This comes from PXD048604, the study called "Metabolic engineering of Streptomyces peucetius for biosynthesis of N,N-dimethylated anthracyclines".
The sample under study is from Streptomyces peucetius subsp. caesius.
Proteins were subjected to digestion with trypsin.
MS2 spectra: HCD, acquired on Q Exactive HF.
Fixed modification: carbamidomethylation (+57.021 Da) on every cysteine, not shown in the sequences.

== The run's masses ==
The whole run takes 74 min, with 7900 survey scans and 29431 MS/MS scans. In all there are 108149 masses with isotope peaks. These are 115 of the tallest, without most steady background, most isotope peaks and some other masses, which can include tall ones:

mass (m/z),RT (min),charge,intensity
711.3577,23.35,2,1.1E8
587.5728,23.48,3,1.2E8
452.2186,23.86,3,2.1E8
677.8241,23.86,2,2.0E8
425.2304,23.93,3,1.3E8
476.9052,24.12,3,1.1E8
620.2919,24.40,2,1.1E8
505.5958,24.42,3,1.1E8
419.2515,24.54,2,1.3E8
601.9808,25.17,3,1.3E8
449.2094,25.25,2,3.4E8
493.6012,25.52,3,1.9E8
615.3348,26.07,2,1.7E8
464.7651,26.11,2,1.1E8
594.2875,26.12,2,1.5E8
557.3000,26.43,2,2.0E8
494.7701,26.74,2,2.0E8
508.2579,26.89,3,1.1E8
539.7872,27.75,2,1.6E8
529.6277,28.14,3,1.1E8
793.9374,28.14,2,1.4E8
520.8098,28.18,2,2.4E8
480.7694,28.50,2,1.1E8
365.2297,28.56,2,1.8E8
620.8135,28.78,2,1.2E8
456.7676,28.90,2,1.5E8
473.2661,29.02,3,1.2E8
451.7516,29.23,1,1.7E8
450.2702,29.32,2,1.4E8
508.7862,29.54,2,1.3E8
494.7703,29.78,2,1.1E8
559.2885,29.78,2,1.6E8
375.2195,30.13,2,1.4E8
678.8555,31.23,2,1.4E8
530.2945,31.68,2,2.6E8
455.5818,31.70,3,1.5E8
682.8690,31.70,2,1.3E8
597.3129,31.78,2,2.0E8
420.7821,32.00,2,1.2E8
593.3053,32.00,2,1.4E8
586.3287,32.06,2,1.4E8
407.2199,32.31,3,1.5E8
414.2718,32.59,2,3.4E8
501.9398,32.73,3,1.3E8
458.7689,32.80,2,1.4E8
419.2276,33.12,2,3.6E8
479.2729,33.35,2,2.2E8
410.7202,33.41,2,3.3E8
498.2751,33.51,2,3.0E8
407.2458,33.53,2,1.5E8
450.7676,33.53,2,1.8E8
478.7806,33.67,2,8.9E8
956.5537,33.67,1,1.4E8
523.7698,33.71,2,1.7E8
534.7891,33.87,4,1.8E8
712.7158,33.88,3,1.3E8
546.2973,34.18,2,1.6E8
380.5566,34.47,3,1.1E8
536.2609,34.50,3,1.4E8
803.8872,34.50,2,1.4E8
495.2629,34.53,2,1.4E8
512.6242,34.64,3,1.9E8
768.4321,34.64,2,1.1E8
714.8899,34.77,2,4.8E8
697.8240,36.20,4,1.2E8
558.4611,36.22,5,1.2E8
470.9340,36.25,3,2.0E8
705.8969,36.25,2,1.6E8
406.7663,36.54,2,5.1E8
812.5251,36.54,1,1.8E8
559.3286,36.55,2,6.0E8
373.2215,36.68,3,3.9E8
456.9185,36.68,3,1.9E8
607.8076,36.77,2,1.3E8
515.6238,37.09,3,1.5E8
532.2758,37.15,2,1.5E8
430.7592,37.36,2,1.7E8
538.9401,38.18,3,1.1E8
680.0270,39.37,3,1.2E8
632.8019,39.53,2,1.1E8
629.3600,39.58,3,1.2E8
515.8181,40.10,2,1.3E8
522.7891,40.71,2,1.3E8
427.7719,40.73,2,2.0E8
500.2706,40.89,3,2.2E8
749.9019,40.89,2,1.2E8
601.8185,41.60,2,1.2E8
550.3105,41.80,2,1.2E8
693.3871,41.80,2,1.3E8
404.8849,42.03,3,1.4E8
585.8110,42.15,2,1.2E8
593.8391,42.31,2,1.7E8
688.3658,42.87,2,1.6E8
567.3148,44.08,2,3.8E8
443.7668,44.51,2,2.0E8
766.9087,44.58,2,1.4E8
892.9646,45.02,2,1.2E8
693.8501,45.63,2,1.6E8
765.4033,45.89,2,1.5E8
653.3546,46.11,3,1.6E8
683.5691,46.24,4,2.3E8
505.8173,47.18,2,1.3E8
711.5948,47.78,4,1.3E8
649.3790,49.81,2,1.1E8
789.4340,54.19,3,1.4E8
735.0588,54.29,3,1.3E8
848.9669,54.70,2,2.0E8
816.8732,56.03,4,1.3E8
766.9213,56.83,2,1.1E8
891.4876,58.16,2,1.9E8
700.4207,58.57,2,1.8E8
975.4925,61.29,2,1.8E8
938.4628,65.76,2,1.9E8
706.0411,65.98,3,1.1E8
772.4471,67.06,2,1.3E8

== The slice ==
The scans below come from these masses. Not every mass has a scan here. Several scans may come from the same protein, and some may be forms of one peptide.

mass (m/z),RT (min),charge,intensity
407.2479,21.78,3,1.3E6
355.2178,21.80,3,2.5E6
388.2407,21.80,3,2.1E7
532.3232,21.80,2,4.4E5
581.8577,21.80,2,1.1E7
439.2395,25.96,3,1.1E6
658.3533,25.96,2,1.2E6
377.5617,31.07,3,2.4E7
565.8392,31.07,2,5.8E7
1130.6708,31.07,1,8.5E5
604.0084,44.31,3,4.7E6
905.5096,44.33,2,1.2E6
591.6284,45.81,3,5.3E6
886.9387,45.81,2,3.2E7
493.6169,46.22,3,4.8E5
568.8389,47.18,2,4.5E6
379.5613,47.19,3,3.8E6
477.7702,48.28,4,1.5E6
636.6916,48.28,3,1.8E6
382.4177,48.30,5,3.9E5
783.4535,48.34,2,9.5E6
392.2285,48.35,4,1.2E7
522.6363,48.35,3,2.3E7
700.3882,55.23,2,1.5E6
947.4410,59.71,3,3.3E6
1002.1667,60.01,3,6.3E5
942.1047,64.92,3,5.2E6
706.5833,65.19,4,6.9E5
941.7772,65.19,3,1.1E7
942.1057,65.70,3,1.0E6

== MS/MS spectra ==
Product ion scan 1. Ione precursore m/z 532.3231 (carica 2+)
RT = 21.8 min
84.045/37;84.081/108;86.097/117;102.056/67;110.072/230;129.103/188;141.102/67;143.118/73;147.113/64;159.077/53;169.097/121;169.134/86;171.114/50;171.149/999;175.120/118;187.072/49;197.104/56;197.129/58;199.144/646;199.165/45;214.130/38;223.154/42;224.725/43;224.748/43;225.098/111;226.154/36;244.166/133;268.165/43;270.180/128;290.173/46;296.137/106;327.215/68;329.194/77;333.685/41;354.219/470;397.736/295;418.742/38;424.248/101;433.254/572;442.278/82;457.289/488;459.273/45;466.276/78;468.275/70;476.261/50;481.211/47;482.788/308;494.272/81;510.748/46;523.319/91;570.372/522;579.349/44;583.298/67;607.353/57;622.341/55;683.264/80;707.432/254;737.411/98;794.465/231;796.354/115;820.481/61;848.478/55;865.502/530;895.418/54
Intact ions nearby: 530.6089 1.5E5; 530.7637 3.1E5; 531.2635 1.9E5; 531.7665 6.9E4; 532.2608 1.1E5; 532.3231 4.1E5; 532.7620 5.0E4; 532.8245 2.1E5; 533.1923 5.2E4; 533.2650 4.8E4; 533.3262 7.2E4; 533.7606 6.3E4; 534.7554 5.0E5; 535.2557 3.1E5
Peak assignments:
147.113,y1
244.166,y2
457.289,y4
570.372,y5
707.432,y6
354.219,y6^2+
794.465,y7
397.736,y7^2+
865.502,y8
433.254,y8^2+
482.788,y9^2+
199.144,b2
270.180,b3
494.272,b5
607.353,b6
820.481,b8
459.273,b9^2+
129.103,y1-18
226.154,y2-18
848.478,y8-17
424.248,y8-18^2+
476.261,b5-18
171.149,a2
466.276,a5
523.319,p-18^2+
143.118,int VA-28
159.077,int AS
171.114,int VA
197.104,int SH-28
214.130,int GR
225.098,int SH
296.137,int ASH
327.215,int LGR
84.081,imm(K-17)
86.097,imm(L/I)
110.072,imm(H)
Peptide: VVASHLGRPK
Probability correct: 0.99
From: Phosphoglycerate kinase (pgk, A0ABY6I3F0)

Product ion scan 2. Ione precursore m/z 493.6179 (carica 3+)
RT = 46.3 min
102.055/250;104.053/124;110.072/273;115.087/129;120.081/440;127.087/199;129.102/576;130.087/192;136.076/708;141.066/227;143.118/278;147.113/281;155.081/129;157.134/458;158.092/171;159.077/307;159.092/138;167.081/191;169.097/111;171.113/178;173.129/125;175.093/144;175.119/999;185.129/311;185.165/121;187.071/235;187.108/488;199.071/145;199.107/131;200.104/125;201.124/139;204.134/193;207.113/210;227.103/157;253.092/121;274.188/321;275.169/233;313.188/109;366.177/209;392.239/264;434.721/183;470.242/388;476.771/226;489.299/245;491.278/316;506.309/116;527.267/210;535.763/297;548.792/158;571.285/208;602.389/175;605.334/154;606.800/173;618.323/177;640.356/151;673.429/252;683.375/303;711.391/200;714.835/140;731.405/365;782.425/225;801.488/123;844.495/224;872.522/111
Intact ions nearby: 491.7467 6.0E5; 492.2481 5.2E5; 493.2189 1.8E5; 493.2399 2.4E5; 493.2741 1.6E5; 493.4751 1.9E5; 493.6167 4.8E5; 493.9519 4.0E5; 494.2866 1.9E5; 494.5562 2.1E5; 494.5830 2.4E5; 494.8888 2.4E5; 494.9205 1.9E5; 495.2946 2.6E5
Peak assignments:
175.119,y1
618.323,y5
731.405,y6
844.495,y7
491.278,y8^2+
548.792,y9^2+
605.334,y10^2+
683.375,y12^2+
171.113,b2
158.092,y1-17
143.118,a2
366.177,int IDH
102.055,imm(E)
110.072,imm(H)
Peptide: LGVIDHLLEKADR
Probability correct: 0.99
From: Phosphoglycerate kinase (pgk, A0ABY6I3F0)
Likely interfering peptide: DVQDEIAALSHQR, 3+, precursor 494.58. Ions: y4 527.267, y5 640.356, y6 711.391, y7 782.425

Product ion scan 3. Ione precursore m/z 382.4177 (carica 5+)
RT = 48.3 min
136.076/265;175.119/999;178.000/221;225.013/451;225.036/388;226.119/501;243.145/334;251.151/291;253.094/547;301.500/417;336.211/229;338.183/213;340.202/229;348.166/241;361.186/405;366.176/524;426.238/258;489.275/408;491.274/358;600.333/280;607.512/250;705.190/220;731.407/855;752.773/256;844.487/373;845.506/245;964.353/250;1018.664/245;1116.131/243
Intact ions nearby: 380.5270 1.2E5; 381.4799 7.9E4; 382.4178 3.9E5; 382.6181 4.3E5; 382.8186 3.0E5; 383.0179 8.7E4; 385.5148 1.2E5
Compared with scan 2, the neutral mass is about 429.22 Da heavier. The peaks in common include scan 2's y1, y6, y7 and y8^2+. Shifted by that mass: scan 2's b2 to 600.333 (b6 here).
Peak assignments:
175.119,y1
361.186,y3
489.275,y4
731.407,y6
844.487,y7
491.274,y8^2+
600.333,b6
366.176,int IDH
Peptide: VSDKLGVIDHLLEKADR
Probability correct: 0.90
From: Phosphoglycerate kinase (pgk, A0ABY6I3F0)

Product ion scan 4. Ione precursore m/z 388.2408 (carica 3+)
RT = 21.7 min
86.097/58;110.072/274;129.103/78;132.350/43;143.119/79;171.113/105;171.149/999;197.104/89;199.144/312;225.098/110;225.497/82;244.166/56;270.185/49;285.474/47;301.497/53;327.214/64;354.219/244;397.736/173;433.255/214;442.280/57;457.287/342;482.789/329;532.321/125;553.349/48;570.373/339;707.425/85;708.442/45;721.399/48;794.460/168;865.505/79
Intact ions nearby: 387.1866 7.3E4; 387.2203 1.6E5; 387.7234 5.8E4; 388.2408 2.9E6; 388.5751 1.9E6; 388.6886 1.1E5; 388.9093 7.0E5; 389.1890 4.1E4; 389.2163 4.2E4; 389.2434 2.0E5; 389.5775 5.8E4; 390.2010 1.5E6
Relative to scan 1, the neutral mass is about 99.07 Da heavier. The two peak together, so the shorter may have broken off the longer in the ion source. Shared peaks include scan 1's y5, y6, y6^2+, y7, y7^2+, y8, y8^2+ and y9^2+.
Peak assignments:
244.166,y2
457.287,y4
570.373,y5
707.425,y6
354.219,y6^2+
794.460,y7
397.736,y7^2+
865.505,y8
433.255,y8^2+
482.789,y9^2+
532.321,y10^2+
199.144,b2
129.103,y1-18
553.349,y5-17
171.149,a2
143.119,int VA-28
171.113,int VA
197.104,int SH-28
225.098,int SH
327.214,int LGR
86.097,imm(L/I)
110.072,imm(H)
Peptide: VVVASHLGRPK
Probability correct: 0.99
From: Phosphoglycerate kinase (pgk, A0ABY6I3F0)

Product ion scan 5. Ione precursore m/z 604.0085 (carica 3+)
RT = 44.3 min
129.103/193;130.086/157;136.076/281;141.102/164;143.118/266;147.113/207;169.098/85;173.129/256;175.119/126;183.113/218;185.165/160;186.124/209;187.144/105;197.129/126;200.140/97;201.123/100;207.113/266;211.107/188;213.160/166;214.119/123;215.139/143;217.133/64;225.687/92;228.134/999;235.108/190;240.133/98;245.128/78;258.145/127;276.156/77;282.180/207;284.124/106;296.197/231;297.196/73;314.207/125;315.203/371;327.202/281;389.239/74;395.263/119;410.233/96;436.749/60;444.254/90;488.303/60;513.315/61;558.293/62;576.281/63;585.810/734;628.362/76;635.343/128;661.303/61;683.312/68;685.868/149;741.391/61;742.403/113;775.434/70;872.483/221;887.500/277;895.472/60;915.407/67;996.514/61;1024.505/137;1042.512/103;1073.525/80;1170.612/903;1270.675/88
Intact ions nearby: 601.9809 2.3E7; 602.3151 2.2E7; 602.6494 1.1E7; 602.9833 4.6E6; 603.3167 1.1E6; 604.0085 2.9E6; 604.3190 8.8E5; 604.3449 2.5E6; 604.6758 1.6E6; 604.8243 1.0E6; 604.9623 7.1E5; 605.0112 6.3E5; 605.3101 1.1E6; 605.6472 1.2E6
Peak assignments:
147.113,y1
276.156,y2
389.239,y3
488.303,y4
887.500,y7
444.254,y7^2+
1170.612,y10
585.810,y10^2+
635.343,y11^2+
685.868,y12^2+
742.403,y13^2+
228.134,b2
327.202,b3
129.103,y1-18
130.086,y1-17
258.145,y2-18
211.107,b2-17
200.140,a2
141.102,int PA-28
169.098,int PA
173.129,int TV-28
183.113,int TV-18
185.165,int VL-28
186.124,int NV-28
187.144,int LT-28
197.129,int VP
201.123,int TV
213.160,int VL
214.119,int NV
215.139,int LT
284.124,int PAD
296.197,int VLT-18
314.207,int VLT
683.312,int PADQRD
Peptide: INVLTVPADQRDVLEK
Probability correct: 0.99

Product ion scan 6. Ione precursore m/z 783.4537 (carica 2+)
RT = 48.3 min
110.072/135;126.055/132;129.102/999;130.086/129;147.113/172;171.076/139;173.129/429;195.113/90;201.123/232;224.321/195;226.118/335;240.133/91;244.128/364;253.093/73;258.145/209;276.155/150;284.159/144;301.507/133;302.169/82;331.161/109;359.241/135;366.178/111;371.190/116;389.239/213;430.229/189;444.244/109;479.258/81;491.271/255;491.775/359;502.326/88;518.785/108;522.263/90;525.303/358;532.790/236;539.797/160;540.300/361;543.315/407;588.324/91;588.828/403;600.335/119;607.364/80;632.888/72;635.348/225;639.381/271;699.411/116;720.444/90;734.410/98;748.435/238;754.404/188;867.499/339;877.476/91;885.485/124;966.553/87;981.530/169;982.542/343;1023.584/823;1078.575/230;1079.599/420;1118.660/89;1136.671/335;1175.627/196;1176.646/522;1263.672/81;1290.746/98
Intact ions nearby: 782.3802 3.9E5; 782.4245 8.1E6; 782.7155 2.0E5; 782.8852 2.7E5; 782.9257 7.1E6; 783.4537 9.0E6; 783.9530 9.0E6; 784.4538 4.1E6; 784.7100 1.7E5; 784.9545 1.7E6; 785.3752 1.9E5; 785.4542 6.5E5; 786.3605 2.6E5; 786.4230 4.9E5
Compared with scan 3, this peptide measures about 342.16 Da lighter. Recurring here: that scan's b6. Shifted by that mass: that scan's y4 to 147.113 (y1 here), y6 to 389.239 (y3 here), y7 to 502.326 (y4 here).
Peak assignments:
147.113,y1
276.155,y2
389.239,y3
502.326,y4
639.381,y5
754.404,y6
867.499,y7
966.553,y8
1023.584,y9
1136.671,y10
632.888,y11^2+
430.229,b4
543.315,b5
600.335,b6
699.411,b7
532.790,b10^2+
1290.746,b12
129.102,y1-18
130.086,y1-17
258.145,y2-18
1118.660,y10-18
525.303,b5-18
331.161,int SDK
366.178,int IDH
444.244,int SDKL
479.258,int IDHL
110.072,imm(H)
Peptide: VSDKLGVIDHLLEK
Probability correct: 0.99
From: Phosphoglycerate kinase (pgk, A0ABY6I3F0)

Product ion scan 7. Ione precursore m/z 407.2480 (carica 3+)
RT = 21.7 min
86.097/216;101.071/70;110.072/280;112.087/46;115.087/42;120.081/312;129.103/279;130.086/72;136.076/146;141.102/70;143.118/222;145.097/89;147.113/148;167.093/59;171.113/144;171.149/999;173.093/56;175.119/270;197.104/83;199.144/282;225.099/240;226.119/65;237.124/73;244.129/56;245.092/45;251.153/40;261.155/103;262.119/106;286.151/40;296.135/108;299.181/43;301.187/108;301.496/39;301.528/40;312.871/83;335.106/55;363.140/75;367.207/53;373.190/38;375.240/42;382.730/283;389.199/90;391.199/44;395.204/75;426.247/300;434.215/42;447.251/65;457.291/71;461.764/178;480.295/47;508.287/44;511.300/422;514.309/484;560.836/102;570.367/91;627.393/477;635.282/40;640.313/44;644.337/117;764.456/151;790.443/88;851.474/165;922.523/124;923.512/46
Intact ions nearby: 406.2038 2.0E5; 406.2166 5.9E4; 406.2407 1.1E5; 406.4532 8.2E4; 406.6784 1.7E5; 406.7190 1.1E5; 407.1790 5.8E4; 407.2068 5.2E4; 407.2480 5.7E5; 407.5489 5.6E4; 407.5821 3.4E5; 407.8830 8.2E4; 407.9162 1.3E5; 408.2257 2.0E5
Peak assignments: nothing assigned
Peptide: not identified

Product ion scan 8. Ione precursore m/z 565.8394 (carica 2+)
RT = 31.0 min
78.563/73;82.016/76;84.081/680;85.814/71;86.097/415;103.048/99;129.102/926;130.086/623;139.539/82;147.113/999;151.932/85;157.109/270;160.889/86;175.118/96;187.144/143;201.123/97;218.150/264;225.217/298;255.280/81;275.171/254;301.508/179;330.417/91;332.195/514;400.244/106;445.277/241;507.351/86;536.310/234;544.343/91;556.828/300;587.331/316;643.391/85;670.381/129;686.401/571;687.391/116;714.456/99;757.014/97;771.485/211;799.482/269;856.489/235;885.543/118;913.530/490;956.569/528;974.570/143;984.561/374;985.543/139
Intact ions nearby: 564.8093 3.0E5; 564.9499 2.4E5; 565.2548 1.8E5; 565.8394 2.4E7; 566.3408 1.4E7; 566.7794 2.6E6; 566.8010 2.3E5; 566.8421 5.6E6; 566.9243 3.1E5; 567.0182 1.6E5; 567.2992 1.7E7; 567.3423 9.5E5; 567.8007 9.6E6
Peak assignments:
147.113,y1
218.150,y2
275.171,y3
332.195,y4
445.277,y5
544.343,y6
714.456,y8
974.570,y10
587.331,b5
686.401,b6
799.482,b7
400.244,b7^2+
856.489,b8
913.530,b9
984.561,b10
129.102,y1-18
130.086,y1-17
201.123,y2-17
771.485,a7
956.569,a10
556.828,p-18^2+
84.081,imm(K-17)
86.097,imm(L/I)
Peptide: RPYAVVLGGAK
Probability correct: 0.99
From: Phosphoglycerate kinase (pgk, A0ABY6I3F0)

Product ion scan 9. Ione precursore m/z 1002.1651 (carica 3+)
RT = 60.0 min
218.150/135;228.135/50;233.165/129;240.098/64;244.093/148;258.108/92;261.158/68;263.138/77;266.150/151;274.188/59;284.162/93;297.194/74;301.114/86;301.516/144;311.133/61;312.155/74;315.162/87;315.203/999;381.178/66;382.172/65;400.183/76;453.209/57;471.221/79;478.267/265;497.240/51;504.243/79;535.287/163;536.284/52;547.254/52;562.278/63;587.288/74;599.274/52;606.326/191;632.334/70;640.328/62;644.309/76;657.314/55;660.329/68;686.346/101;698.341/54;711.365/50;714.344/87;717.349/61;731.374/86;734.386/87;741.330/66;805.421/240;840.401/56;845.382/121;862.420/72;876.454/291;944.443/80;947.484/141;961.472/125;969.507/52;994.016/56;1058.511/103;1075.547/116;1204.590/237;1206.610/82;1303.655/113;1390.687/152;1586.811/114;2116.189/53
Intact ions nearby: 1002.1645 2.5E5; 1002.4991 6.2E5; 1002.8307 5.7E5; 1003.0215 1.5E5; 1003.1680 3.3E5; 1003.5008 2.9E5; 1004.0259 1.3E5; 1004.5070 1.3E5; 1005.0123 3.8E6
Peak assignments:
218.150,y2
315.203,y3
478.267,y4
535.287,y5
606.326,y6
734.386,y7
805.421,y8
876.454,y9
947.484,y10
1075.547,y11
1390.687,y14
1586.811,y16
261.158,b2
504.243,b4
660.329,b6
731.374,b7
862.420,b8
961.472,b9
1204.590,b12
1303.655,b13
297.194,y3-18
717.349,y7-17
1058.511,y11-17
714.344,b7-17
845.382,b8-17
944.443,b9-17
233.165,a2
228.135,int IN
240.098,int EQ-18
244.093,int NE
258.108,int EQ
266.150,int PVS-18
284.162,int PVS
301.114,int NEG
312.155,int VDP
400.183,int NEGV
640.328,int PVSVEQ
Peptide: FINEGVAMVGEGVDPVSVEQAAAQAGYPAK
Probability correct: 0.99
From: 3-hydroxyacyl-CoA dehydrogenase NAD-binding domain-containing protein (OGH68_32585, A0ABY6IG40)

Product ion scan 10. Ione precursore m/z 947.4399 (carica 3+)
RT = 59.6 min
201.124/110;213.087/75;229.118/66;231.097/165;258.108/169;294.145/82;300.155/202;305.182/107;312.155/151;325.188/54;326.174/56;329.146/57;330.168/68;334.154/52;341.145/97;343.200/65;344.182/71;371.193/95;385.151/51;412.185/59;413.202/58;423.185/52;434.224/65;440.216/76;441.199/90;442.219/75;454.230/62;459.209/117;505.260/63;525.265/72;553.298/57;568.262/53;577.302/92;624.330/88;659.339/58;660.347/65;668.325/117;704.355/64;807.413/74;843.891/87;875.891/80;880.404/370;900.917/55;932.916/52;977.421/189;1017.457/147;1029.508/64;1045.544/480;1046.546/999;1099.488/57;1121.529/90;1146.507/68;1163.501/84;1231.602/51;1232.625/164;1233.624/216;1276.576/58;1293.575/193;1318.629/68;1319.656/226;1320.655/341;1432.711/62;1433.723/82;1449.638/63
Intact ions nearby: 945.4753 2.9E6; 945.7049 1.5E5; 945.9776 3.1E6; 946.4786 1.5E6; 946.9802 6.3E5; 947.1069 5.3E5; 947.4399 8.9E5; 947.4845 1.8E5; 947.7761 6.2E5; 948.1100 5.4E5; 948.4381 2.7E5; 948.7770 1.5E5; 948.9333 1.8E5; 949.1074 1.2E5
Peak assignments:
305.182,y3
434.224,y4
505.260,y5
668.325,y6
880.404,y8
1017.457,y9
1146.507,y10
1293.575,y11
875.891,y16^2+
932.916,y17^2+
1099.488,y19^2+
300.155,b3
371.193,b4
843.891,y16-64^2+
900.917,y17-64^2+
525.265,b6-18
624.330,b7-18
343.200,a4
258.108,int ADA
329.146,int ADAA
Peptide: LADAATVFWNGPM(+15.99)GVFEHPDYAEGTK isolated at M+1
Probability correct: 0.95
From: Phosphoglycerate kinase (pgk, A0ABY6I3F0)

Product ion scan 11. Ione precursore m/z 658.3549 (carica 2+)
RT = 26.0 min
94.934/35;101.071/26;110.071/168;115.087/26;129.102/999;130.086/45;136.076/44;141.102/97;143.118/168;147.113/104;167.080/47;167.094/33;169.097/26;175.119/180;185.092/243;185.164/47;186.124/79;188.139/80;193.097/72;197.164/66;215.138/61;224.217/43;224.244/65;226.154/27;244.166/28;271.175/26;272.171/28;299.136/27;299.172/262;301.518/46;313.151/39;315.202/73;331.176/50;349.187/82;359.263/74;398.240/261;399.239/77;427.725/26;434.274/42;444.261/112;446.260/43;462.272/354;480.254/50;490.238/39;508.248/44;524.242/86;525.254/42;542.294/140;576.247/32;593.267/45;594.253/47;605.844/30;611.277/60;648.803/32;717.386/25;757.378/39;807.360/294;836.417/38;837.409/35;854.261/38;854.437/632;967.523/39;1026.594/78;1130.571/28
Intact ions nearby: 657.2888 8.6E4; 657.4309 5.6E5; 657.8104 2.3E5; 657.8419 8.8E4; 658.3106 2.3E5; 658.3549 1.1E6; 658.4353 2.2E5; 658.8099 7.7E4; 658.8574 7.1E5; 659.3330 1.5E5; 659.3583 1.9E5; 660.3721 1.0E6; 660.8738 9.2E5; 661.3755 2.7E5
Peak assignments:
147.113,y1
244.166,y2
542.294,y5
757.378,y8
854.437,y9
427.725,y9^2+
967.523,y10
349.187,b3
462.272,b4
129.102,y1-18
130.086,y1-17
226.154,y2-18
837.409,y9-17
331.176,b3-18
444.261,b4-18
193.097,a2
434.274,a4
299.136,int PSN
313.151,int PGGT
136.076,imm(Y)
Peptide: GYKIPGGTPSNPK
Probability correct: 0.90
Also possible: GKYIPGGTPSNPK - 0.10
From: 3-hydroxyacyl-CoA dehydrogenase NAD-binding domain-containing protein (OGH68_32585, A0ABY6IG40)

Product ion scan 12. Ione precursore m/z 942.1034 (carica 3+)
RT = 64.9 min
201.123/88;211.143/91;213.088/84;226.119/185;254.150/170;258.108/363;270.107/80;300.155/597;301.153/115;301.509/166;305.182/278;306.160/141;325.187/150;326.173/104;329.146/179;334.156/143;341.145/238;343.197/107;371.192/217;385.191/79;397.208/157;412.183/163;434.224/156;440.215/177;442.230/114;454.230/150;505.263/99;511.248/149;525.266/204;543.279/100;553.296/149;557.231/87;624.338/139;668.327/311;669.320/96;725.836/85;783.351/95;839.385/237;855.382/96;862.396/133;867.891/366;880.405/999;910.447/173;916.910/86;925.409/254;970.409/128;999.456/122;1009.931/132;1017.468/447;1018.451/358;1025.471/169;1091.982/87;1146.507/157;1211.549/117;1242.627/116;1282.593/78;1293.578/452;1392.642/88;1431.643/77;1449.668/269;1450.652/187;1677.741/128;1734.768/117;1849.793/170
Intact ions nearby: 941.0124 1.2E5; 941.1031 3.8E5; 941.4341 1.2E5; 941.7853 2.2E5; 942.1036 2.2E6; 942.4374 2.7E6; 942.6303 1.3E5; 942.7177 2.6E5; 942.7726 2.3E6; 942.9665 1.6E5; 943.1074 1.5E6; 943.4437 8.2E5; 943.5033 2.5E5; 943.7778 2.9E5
Peak assignments:
305.182,y3
434.224,y4
505.263,y5
668.327,y6
783.351,y7
880.405,y8
1017.468,y9
1146.507,y10
1293.578,y11
1392.642,y12
1449.668,y13
1677.741,y15
839.385,y15^2+
1734.768,y16
867.891,y16^2+
1849.793,y17
925.409,y17^2+
1018.451,y18^2+
1091.982,y19^2+
300.155,b3
371.192,b4
442.230,b5
543.279,b6
862.396,y8-18
999.456,y9-18
1431.643,y13-18
1009.931,y18-17^2+
525.266,b6-18
624.338,b7-18
343.197,a4
201.123,int TV
213.088,int PD
258.108,int ADA
270.107,int N(+0.98)GP
306.160,int FW-28
329.146,int ADAA
334.156,int FW
385.191,int PMGV
Peptide: LADAATVFWN(+0.98)GPMGVFEHPDYAEGTK
Probability correct: 0.90
From: Phosphoglycerate kinase (pgk, A0ABY6I3F0)

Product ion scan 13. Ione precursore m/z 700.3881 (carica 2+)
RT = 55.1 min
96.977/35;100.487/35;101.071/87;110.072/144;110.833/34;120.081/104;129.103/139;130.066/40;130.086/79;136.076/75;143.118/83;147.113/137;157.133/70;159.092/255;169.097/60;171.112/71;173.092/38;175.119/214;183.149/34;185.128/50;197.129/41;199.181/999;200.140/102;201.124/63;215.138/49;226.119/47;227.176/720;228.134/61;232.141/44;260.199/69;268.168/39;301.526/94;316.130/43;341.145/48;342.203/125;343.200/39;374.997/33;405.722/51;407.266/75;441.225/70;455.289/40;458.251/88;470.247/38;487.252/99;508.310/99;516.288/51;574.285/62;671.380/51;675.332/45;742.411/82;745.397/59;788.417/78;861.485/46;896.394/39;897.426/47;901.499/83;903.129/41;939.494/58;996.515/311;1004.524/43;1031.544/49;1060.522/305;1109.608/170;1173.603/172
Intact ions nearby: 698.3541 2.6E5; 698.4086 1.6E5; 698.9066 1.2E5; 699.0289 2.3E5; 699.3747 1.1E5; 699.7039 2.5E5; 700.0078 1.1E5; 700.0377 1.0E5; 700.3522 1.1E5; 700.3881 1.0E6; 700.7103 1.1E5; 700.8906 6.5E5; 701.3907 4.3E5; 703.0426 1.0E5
Peak assignments:
147.113,y1
260.199,y2
407.266,y3
508.310,y4
671.380,y5
742.411,y6
1060.522,y10
1173.603,y11
227.176,b2
129.103,y1-18
130.086,y1-17
939.494,y9-64
996.515,y10-64
1109.608,y11-64
199.181,a2
143.118,int IG-28
171.112,int IG
228.134,int IGG
120.081,imm(F)
136.076,imm(Y)
Peptide: ILIGGGM(+15.99)AYTFLK
Probability correct: 0.70
Also possible: LLIGGGM(+15.99)AYTFLK - 0.25
From: Phosphoglycerate kinase (pgk, A0ABY6I3F0)
Likely interfering peptide: LAWELLTSPQDK, 2+, precursor 700.88. Ions: b2 185.128, y4 487.252, y5 574.285, y6 675.332, y7 788.417, y8 901.499

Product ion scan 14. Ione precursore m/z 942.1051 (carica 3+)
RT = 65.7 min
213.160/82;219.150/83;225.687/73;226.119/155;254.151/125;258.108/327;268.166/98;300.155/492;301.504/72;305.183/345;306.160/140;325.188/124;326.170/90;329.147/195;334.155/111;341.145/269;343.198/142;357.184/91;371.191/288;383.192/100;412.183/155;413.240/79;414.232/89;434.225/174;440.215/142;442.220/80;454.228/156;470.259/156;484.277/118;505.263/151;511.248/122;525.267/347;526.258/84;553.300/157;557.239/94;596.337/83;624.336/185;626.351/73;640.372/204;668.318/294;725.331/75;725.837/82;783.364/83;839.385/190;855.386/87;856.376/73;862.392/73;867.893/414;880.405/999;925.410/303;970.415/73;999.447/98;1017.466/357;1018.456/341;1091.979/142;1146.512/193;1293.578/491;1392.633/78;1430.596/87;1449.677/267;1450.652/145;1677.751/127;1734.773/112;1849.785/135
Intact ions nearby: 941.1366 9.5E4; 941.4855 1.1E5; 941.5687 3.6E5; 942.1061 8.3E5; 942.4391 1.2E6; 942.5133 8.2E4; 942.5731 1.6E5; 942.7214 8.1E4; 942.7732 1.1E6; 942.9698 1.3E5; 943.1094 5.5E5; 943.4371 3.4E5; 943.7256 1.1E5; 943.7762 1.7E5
Same precursor as scan 12. Shared peaks include that scan's y15, y15^2+, y16, y16^2+, y17, y17^2+, y18^2+ and y19^2+.
Peak assignments:
305.183,y3
434.225,y4
505.263,y5
668.318,y6
783.364,y7
880.405,y8
1017.466,y9
1146.512,y10
1293.578,y11
1392.633,y12
1449.677,y13
725.331,y13^2+
1677.751,y15
839.385,y15^2+
1734.773,y16
867.893,y16^2+
1849.785,y17
925.410,y17^2+
1018.456,y18^2+
1091.979,y19^2+
300.155,b3
371.191,b4
862.392,y8-18
999.447,y9-18
525.267,b6-18
624.336,b7-18
343.198,a4
258.108,int ADA
306.160,int FW-28
329.147,int ADAA
334.155,int FW
725.837,y13^2+ isotope
Peptide: LADAATVFWN(+0.98)GPMGVFEHPDYAEGTK
Probability correct: 0.99
From: Phosphoglycerate kinase (pgk, A0ABY6I3F0)

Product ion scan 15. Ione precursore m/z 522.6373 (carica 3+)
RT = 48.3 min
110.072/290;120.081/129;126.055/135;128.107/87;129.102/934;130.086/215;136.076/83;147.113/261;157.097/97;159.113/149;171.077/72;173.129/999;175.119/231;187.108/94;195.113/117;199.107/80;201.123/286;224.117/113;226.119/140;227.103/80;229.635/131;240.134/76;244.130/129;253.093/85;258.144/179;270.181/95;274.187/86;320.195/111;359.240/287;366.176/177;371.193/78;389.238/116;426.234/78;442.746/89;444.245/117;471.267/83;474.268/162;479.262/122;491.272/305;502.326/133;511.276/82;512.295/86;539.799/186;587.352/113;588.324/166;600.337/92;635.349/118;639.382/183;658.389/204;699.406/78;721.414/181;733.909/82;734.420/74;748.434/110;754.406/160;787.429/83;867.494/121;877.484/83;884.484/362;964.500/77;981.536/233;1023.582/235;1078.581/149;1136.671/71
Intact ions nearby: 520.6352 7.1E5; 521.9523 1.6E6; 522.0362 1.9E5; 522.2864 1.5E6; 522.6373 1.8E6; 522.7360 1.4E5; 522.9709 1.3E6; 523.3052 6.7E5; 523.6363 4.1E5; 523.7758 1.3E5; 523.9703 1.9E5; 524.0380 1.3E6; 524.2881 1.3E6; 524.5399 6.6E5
The same neutral mass as scan 6, in a different charge state and at about the same time. Shared peaks include that scan's y1, y3, y4, y5, y6, y7, y9 and y10.
Peak assignments:
147.113,y1
389.238,y3
502.326,y4
639.382,y5
320.195,y5^2+
754.406,y6
867.494,y7
1023.582,y9
512.295,y9^2+
1136.671,y10
733.909,y13^2+
187.108,b2
600.337,b6
699.406,b7
129.102,y1-18
130.086,y1-17
258.144,y2-18
159.113,a2
270.181,int LGV
366.176,int IDH
444.245,int SDKL
479.262,int IDHL
110.072,imm(H)
Peptide: VSDKLGVIDHLLEK
Probability correct: 0.99
From: Phosphoglycerate kinase (pgk, A0ABY6I3F0)

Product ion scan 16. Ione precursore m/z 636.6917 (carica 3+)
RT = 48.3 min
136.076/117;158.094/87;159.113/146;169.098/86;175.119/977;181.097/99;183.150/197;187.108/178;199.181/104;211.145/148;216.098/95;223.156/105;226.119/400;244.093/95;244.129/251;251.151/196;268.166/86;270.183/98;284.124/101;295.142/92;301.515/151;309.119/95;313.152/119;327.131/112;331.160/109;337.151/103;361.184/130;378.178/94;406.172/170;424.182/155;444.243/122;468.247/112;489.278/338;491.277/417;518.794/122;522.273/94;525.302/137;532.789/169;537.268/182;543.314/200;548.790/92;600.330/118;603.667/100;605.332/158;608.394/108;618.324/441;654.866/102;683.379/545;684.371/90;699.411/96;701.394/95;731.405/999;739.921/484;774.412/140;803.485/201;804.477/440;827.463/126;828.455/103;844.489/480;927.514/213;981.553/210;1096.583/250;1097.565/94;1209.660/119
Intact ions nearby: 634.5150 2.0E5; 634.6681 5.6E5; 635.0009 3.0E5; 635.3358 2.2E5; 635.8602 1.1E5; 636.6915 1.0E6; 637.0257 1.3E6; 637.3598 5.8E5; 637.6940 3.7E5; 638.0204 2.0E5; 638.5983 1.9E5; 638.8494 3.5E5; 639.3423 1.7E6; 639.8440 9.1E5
Same neutral mass as scan 3, at another charge and at about the same time. Recurring here: scan 3's b6, y1, y3, y4, y6, y7 and y8^2+.
Peak assignments:
175.119,y1
361.184,y3
181.097,y3^2+
489.278,y4
618.324,y5
731.405,y6
844.489,y7
981.553,y8
491.277,y8^2+
1096.583,y9
548.790,y9^2+
1209.660,y10
605.332,y10^2+
654.866,y11^2+
683.379,y12^2+
739.921,y13^2+
603.667,y16^3+
187.108,b2
543.314,b5
600.330,b6
927.514,b9
532.789,b10^2+
158.094,y1-17
827.463,y7-17
169.098,b2-18
284.124,b3-18
525.302,b5-18
701.394,b13-18^2+
159.113,a2
223.156,int HL-28
244.129,int DK
251.151,int HL
270.183,int LGV
313.152,int SDK-18
331.160,int SDK
444.243,int SDKL
Peptide: VSDKLGVIDHLLEKADR
Probability correct: 0.99
From: Phosphoglycerate kinase (pgk, A0ABY6I3F0)

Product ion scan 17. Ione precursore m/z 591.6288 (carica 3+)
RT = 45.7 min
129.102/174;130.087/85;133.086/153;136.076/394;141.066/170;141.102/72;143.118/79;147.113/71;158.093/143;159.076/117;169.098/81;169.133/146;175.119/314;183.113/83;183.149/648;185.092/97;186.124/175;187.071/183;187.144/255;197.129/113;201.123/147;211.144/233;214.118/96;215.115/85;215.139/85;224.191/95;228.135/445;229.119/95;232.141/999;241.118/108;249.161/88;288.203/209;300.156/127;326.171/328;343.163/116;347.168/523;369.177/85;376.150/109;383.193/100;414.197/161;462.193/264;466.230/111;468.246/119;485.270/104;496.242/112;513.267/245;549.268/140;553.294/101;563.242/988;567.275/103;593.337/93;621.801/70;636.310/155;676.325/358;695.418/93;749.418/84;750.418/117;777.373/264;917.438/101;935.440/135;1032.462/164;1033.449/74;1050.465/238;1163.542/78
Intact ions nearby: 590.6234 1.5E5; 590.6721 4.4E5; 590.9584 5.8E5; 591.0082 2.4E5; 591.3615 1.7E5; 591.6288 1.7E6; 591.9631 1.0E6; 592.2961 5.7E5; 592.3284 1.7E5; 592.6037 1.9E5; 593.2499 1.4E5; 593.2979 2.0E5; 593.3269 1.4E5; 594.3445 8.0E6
Peak assignments:
175.119,y1
232.141,y2
347.168,y3
462.193,y4
563.242,y5
676.325,y6
777.373,y7
935.440,y9
1050.465,y10
1163.542,y11
187.071,b2
300.156,b3
414.197,b4
513.267,b5
158.093,y1-17
215.115,y2-17
917.438,y9-18
1032.462,y10-18
1033.449,y10-17
621.801,y12-18^2+
496.242,b5-17
159.076,a2
485.270,a5
169.133,int VP-28
183.149,int PL-28
186.124,int NV-28
187.144,int TI-28
197.129,int VP
201.123,int DL-28
211.144,int PL
214.118,int NV
215.139,int TI
228.135,int LN
229.119,int DL
326.171,int PLD
343.163,int DLN
383.193,int PLDG
Peptide: ADLNVPLDGTTITDDGR
Probability correct: 0.99
From: Phosphoglycerate kinase (pgk, A0ABY6I3F0)

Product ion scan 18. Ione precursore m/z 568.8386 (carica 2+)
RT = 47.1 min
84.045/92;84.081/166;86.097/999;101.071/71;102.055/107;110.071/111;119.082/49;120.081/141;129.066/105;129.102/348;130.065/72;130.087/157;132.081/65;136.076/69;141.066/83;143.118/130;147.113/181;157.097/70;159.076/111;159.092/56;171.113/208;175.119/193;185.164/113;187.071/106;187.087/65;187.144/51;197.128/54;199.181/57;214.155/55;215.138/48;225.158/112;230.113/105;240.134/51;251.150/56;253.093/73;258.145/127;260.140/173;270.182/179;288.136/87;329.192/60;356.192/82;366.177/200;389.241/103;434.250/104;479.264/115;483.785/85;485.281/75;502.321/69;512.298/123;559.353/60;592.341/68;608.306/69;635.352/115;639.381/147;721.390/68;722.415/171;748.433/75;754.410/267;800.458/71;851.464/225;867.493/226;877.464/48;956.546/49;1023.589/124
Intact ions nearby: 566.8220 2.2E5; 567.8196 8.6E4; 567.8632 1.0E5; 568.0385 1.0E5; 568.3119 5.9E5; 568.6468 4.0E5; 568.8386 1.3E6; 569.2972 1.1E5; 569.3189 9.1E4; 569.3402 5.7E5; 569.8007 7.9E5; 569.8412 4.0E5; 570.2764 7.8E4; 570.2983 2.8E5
Against scan 2, this peptide measures about 342.17 Da lighter. Shared peaks include that scan's b2. Shifted by that mass, divided by the ion's charge: scan 2's y6 to 389.241 (y3 here), y7 to 502.321 (y4 here), y10^2+ to 434.250 (y7^2+ here), y12^2+ to 512.298 (y9^2+ here).
Peak assignments:
147.113,y1
389.241,y3
502.321,y4
639.381,y5
754.410,y6
867.493,y7
434.250,y7^2+
483.785,y8^2+
1023.589,y9
512.298,y9^2+
171.113,b2
270.182,b3
635.352,b6
748.433,b7
129.102,y1-18
130.087,y1-17
258.145,y2-18
143.118,a2
157.097,int GV
251.150,int HL
253.093,int DH
366.177,int IDH
479.264,int IDHL
84.045,imm(E-18)
84.081,imm(K-17)
86.097,imm(L/I)
102.055,imm(E)
110.071,imm(H)
Peptide: LGVIDHLLEK
Probability correct: 0.99
From: Phosphoglycerate kinase (pgk, A0ABY6I3F0)

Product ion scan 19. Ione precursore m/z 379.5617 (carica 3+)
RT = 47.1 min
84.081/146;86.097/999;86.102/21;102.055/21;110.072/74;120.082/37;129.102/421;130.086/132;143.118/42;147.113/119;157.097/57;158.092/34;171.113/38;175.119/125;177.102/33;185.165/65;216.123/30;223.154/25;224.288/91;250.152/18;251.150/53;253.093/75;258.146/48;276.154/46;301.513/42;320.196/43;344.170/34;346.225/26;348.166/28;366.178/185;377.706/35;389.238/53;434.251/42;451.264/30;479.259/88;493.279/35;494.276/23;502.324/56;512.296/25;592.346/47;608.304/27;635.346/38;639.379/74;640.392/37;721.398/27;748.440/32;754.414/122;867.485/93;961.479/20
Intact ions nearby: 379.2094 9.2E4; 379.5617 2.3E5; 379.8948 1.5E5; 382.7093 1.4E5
The same neutral mass as scan 18, in a different charge state and at about the same time. The peaks in common include scan 18's y1, y3, y4, y5, y6, y7, y7^2+ and y9^2+.
Peak assignments:
147.113,y1
276.154,y2
389.238,y3
502.324,y4
639.379,y5
320.196,y5^2+
754.414,y6
377.706,y6^2+
867.485,y7
434.251,y7^2+
512.296,y9^2+
171.113,b2
635.346,b6
748.440,b7
129.102,y1-18
130.086,y1-17
258.146,y2-18
143.118,a2
157.097,int GV
223.154,int HL-28
251.150,int HL
253.093,int DH
366.178,int IDH
479.259,int IDHL
493.279,int HLLE
84.081,imm(K-17)
86.097,imm(L/I)
102.055,imm(E)
110.072,imm(H)
Peptide: LGVIDHLLEK
Probability correct: 0.99
From: Phosphoglycerate kinase (pgk, A0ABY6I3F0)

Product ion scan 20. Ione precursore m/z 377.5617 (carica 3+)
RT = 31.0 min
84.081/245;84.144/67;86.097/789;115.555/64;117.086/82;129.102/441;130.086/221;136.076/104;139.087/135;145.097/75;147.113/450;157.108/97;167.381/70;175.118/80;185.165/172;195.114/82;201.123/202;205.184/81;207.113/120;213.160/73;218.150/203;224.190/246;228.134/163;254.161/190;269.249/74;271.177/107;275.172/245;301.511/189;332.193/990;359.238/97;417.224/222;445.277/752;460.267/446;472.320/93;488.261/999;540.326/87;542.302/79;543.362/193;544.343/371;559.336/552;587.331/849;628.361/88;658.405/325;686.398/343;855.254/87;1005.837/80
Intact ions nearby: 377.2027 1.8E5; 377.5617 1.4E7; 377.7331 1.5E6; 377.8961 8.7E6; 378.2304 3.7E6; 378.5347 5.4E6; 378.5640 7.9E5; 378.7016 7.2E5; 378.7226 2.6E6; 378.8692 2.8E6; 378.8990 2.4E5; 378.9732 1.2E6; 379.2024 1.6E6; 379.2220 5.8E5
Same neutral mass as scan 8, in a different charge state and at about the same time. The peaks in common include that scan's b5, b6, y1, y2, y3, y4, y5 and y6.
Peak assignments:
147.113,y1
218.150,y2
275.172,y3
332.193,y4
445.277,y5
544.343,y6
254.161,b2
417.224,b3
488.261,b4
587.331,b5
686.398,b6
129.102,y1-18
130.086,y1-17
201.123,y2-17
460.267,a4
559.336,a5
658.405,a6
185.165,int VL-28
213.160,int VL
228.134,int LGG
84.081,imm(K-17)
86.097,imm(L/I)
136.076,imm(Y)
Peptide: RPYAVVLGGAK
Probability correct: 0.99
From: Phosphoglycerate kinase (pgk, A0ABY6I3F0)

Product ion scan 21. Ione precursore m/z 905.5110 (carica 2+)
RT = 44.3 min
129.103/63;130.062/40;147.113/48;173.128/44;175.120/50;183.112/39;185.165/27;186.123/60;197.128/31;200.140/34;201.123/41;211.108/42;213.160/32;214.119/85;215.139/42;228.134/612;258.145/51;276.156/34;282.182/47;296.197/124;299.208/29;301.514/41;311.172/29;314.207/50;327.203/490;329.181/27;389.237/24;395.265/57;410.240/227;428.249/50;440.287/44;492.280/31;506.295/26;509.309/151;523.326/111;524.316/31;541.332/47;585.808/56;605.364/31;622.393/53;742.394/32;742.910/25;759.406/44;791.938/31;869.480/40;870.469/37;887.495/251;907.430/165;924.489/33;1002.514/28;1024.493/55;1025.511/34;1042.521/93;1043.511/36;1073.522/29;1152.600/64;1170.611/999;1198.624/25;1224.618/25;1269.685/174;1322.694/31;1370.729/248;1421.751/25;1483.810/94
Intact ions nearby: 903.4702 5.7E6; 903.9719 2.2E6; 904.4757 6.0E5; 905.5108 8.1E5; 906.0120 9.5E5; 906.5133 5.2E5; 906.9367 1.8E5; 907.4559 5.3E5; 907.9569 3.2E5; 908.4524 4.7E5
Same neutral mass as scan 5, in a different charge state and at about the same time. Recurring here: that scan's b2, b3, y1, y2, y3, y7, y10 and y10^2+.
Peak assignments:
147.113,y1
276.156,y2
389.237,y3
887.495,y7
1002.514,y8
1170.611,y10
585.808,y10^2+
1269.685,y11
1370.729,y12
1483.810,y13
791.938,y14^2+
228.134,b2
327.203,b3
440.287,b4
541.332,b5
1322.694,b12
129.103,y1-18
258.145,y2-18
869.480,y7-18
870.469,y7-17
1152.600,y10-18
211.108,b2-17
523.326,b5-18
622.393,b6-18
200.140,a2
299.208,a3
173.128,int TV-28
183.112,int TV-18
185.165,int VL-28
186.123,int NV-28
197.128,int VP
201.123,int TV
213.160,int VL
214.119,int NV
215.139,int LT
296.197,int VLT-18
314.207,int VLT
428.249,int NVLT
Peptide: INVLTVPADQRDVLEK
Probability correct: 0.99

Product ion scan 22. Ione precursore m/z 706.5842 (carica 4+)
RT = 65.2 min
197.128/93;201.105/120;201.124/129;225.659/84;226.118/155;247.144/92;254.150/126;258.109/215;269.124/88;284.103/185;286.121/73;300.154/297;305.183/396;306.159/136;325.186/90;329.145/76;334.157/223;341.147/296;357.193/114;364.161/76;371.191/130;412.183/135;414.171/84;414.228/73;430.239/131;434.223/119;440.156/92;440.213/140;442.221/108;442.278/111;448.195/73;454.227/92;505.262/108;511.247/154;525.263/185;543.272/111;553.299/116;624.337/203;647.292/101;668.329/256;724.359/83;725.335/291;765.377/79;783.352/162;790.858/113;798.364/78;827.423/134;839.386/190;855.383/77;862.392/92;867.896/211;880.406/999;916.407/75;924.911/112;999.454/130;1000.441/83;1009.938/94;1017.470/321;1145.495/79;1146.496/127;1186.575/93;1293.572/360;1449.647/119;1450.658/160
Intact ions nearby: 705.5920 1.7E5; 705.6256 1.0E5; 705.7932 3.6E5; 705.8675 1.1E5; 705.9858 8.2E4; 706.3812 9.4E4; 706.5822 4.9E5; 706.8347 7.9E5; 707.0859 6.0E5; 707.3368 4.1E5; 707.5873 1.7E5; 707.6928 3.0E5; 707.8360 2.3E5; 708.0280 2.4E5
Against scan 12, the neutral mass is about 0.98 Da lighter. The peaks in common include scan 12's y7, y8, y9, y10, y11, y13, y15^2+ and y16^2+. Moved by the same mass, divided by the ion's charge: that scan's y17^2+ to 924.911.
Peak assignments:
305.183,y3
434.223,y4
505.262,y5
668.329,y6
783.352,y7
880.406,y8
1017.470,y9
1146.496,y10
1293.572,y11
647.292,y11^2+
1449.647,y13
725.335,y13^2+
790.858,y14^2+
839.386,y15^2+
867.896,y16^2+
924.911,y17^2+
300.154,b3
371.191,b4
442.221,b5
543.272,b6
862.392,y8-18
999.454,y9-18
1000.441,y9-17
916.407,y17-17^2+
525.263,b6-18
624.337,b7-18
201.124,int TV
247.144,int VF
258.109,int ADA
269.124,int NGP
286.121,int GPM
306.159,int FW-28
329.145,int ADAA
334.157,int FW
364.161,int EHP
448.195,int FWN
1450.658,y13 isotope
Peptide: LADAATVFWNGPMGVFEHPDYAEGTK
Probability correct: 0.99
From: Phosphoglycerate kinase (pgk, A0ABY6I3F0)

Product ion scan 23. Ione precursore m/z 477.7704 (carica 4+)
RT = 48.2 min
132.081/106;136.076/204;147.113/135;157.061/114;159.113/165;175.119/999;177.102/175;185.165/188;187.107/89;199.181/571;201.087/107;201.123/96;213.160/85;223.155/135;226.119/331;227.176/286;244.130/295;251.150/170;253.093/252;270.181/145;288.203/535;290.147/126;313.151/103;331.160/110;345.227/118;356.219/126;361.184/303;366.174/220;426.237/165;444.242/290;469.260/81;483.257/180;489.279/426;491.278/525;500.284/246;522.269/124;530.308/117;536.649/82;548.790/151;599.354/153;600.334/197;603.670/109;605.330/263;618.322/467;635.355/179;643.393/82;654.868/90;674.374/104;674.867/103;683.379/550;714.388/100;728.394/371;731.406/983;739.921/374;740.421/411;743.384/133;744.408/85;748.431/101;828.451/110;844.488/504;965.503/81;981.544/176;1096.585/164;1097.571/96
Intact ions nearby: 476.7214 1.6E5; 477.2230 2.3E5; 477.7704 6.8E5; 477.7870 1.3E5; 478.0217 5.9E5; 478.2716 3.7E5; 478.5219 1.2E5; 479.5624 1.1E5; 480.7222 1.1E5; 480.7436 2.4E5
The same neutral mass as scan 3, at another charge and at about the same time. Shared peaks include that scan's b6, y1, y3, y4, y6, y7 and y8^2+.
Peak assignments:
175.119,y1
290.147,y2
361.184,y3
489.279,y4
618.322,y5
731.406,y6
844.488,y7
981.544,y8
491.278,y8^2+
1096.585,y9
548.790,y9^2+
605.330,y10^2+
654.868,y11^2+
683.379,y12^2+
739.921,y13^2+
603.670,y16^3+
187.107,b2
600.334,b6
674.374,y12-18^2+
674.867,y12-17^2+
159.113,a2
185.165,int VI-28
213.160,int VI
223.155,int HL-28
244.130,int DK
251.150,int HL
253.093,int DH
270.181,int LGV
313.151,int SDK-18
331.160,int SDK
444.242,int SDKL
740.421,y13^2+ isotope
Peptide: VSDKLGVIDHLLEKADR
Probability correct: 0.99
From: Phosphoglycerate kinase (pgk, A0ABY6I3F0)
Likely interfering peptide: LLEVPDLR, 2+, precursor 477.79. Ions: b2 227.176, y2 288.203, b3 356.219, y4 500.284, y5 599.354, y6 728.394

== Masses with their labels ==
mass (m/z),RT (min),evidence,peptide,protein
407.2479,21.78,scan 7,unlabelled,-
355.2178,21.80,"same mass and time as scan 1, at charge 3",VVASHLGRPK,pgk
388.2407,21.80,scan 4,VVVASHLGRPK,pgk
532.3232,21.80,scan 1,VVASHLGRPK,pgk
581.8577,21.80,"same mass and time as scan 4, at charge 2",VVVASHLGRPK,pgk
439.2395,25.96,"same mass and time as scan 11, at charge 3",GYKIPGGTPSNPK,3-hydroxyacyl-CoA dehydrogenase NAD-binding domain-containing protein (A0ABY6IG40)
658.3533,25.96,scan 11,GYKIPGGTPSNPK,3-hydroxyacyl-CoA dehydrogenase NAD-binding domain-containing protein (A0ABY6IG40)
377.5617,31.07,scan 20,RPYAVVLGGAK,pgk
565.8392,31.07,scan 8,RPYAVVLGGAK,pgk
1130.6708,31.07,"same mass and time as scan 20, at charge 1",RPYAVVLGGAK,pgk
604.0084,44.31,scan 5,INVLTVPADQRDVLEK,-
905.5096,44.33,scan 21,INVLTVPADQRDVLEK,-
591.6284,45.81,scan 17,ADLNVPLDGTTITDDGR,pgk
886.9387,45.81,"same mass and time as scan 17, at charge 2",ADLNVPLDGTTITDDGR,pgk
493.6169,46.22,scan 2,LGVIDHLLEKADR,pgk
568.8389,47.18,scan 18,LGVIDHLLEK,pgk
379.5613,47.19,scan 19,LGVIDHLLEK,pgk
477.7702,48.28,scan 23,VSDKLGVIDHLLEKADR,pgk
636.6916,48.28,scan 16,VSDKLGVIDHLLEKADR,pgk
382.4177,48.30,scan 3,VSDKLGVIDHLLEKADR,pgk
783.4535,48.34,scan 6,VSDKLGVIDHLLEK,pgk
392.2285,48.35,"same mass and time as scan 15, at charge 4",VSDKLGVIDHLLEK,pgk
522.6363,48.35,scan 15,VSDKLGVIDHLLEK,pgk
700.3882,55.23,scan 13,ILIGGGM(+15.99)AYTFLK (I or L uncertain),pgk
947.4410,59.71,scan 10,LADAATVFWNGPM(+15.99)GVFEHPDYAEGTK isolated at M+1,pgk
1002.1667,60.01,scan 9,FINEGVAMVGEGVDPVSVEQAAAQAGYPAK,3-hydroxyacyl-CoA dehydrogenase NAD-binding domain-containing protein (A0ABY6IG40)
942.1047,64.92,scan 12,LADAATVFWN(+0.98)GPMGVFEHPDYAEGTK,pgk
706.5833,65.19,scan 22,LADAATVFWNGPMGVFEHPDYAEGTK,pgk
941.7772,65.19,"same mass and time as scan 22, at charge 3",LADAATVFWNGPMGVFEHPDYAEGTK,pgk
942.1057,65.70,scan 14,LADAATVFWN(+0.98)GPMGVFEHPDYAEGTK,pgk

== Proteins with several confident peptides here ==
- Scans 1, 2, 3, 4, 6, 8, 10, 12, 13, 14, 15, 16, 17, 18, 19, 20, 22 and 23: 10 peptides of Phosphoglycerate kinase (pgk, A0ABY6I3F0). These scans cover residues 21-37, 55-65, 192-232 and 317-342 of its 403 residues.
- Scans 9 and 11: 2 peptides of 3-hydroxyacyl-CoA dehydrogenase NAD-binding domain-containing protein (OGH68_32585, A0ABY6IG40). These scans cover residues 220-232 and 513-542 of its 724 residues.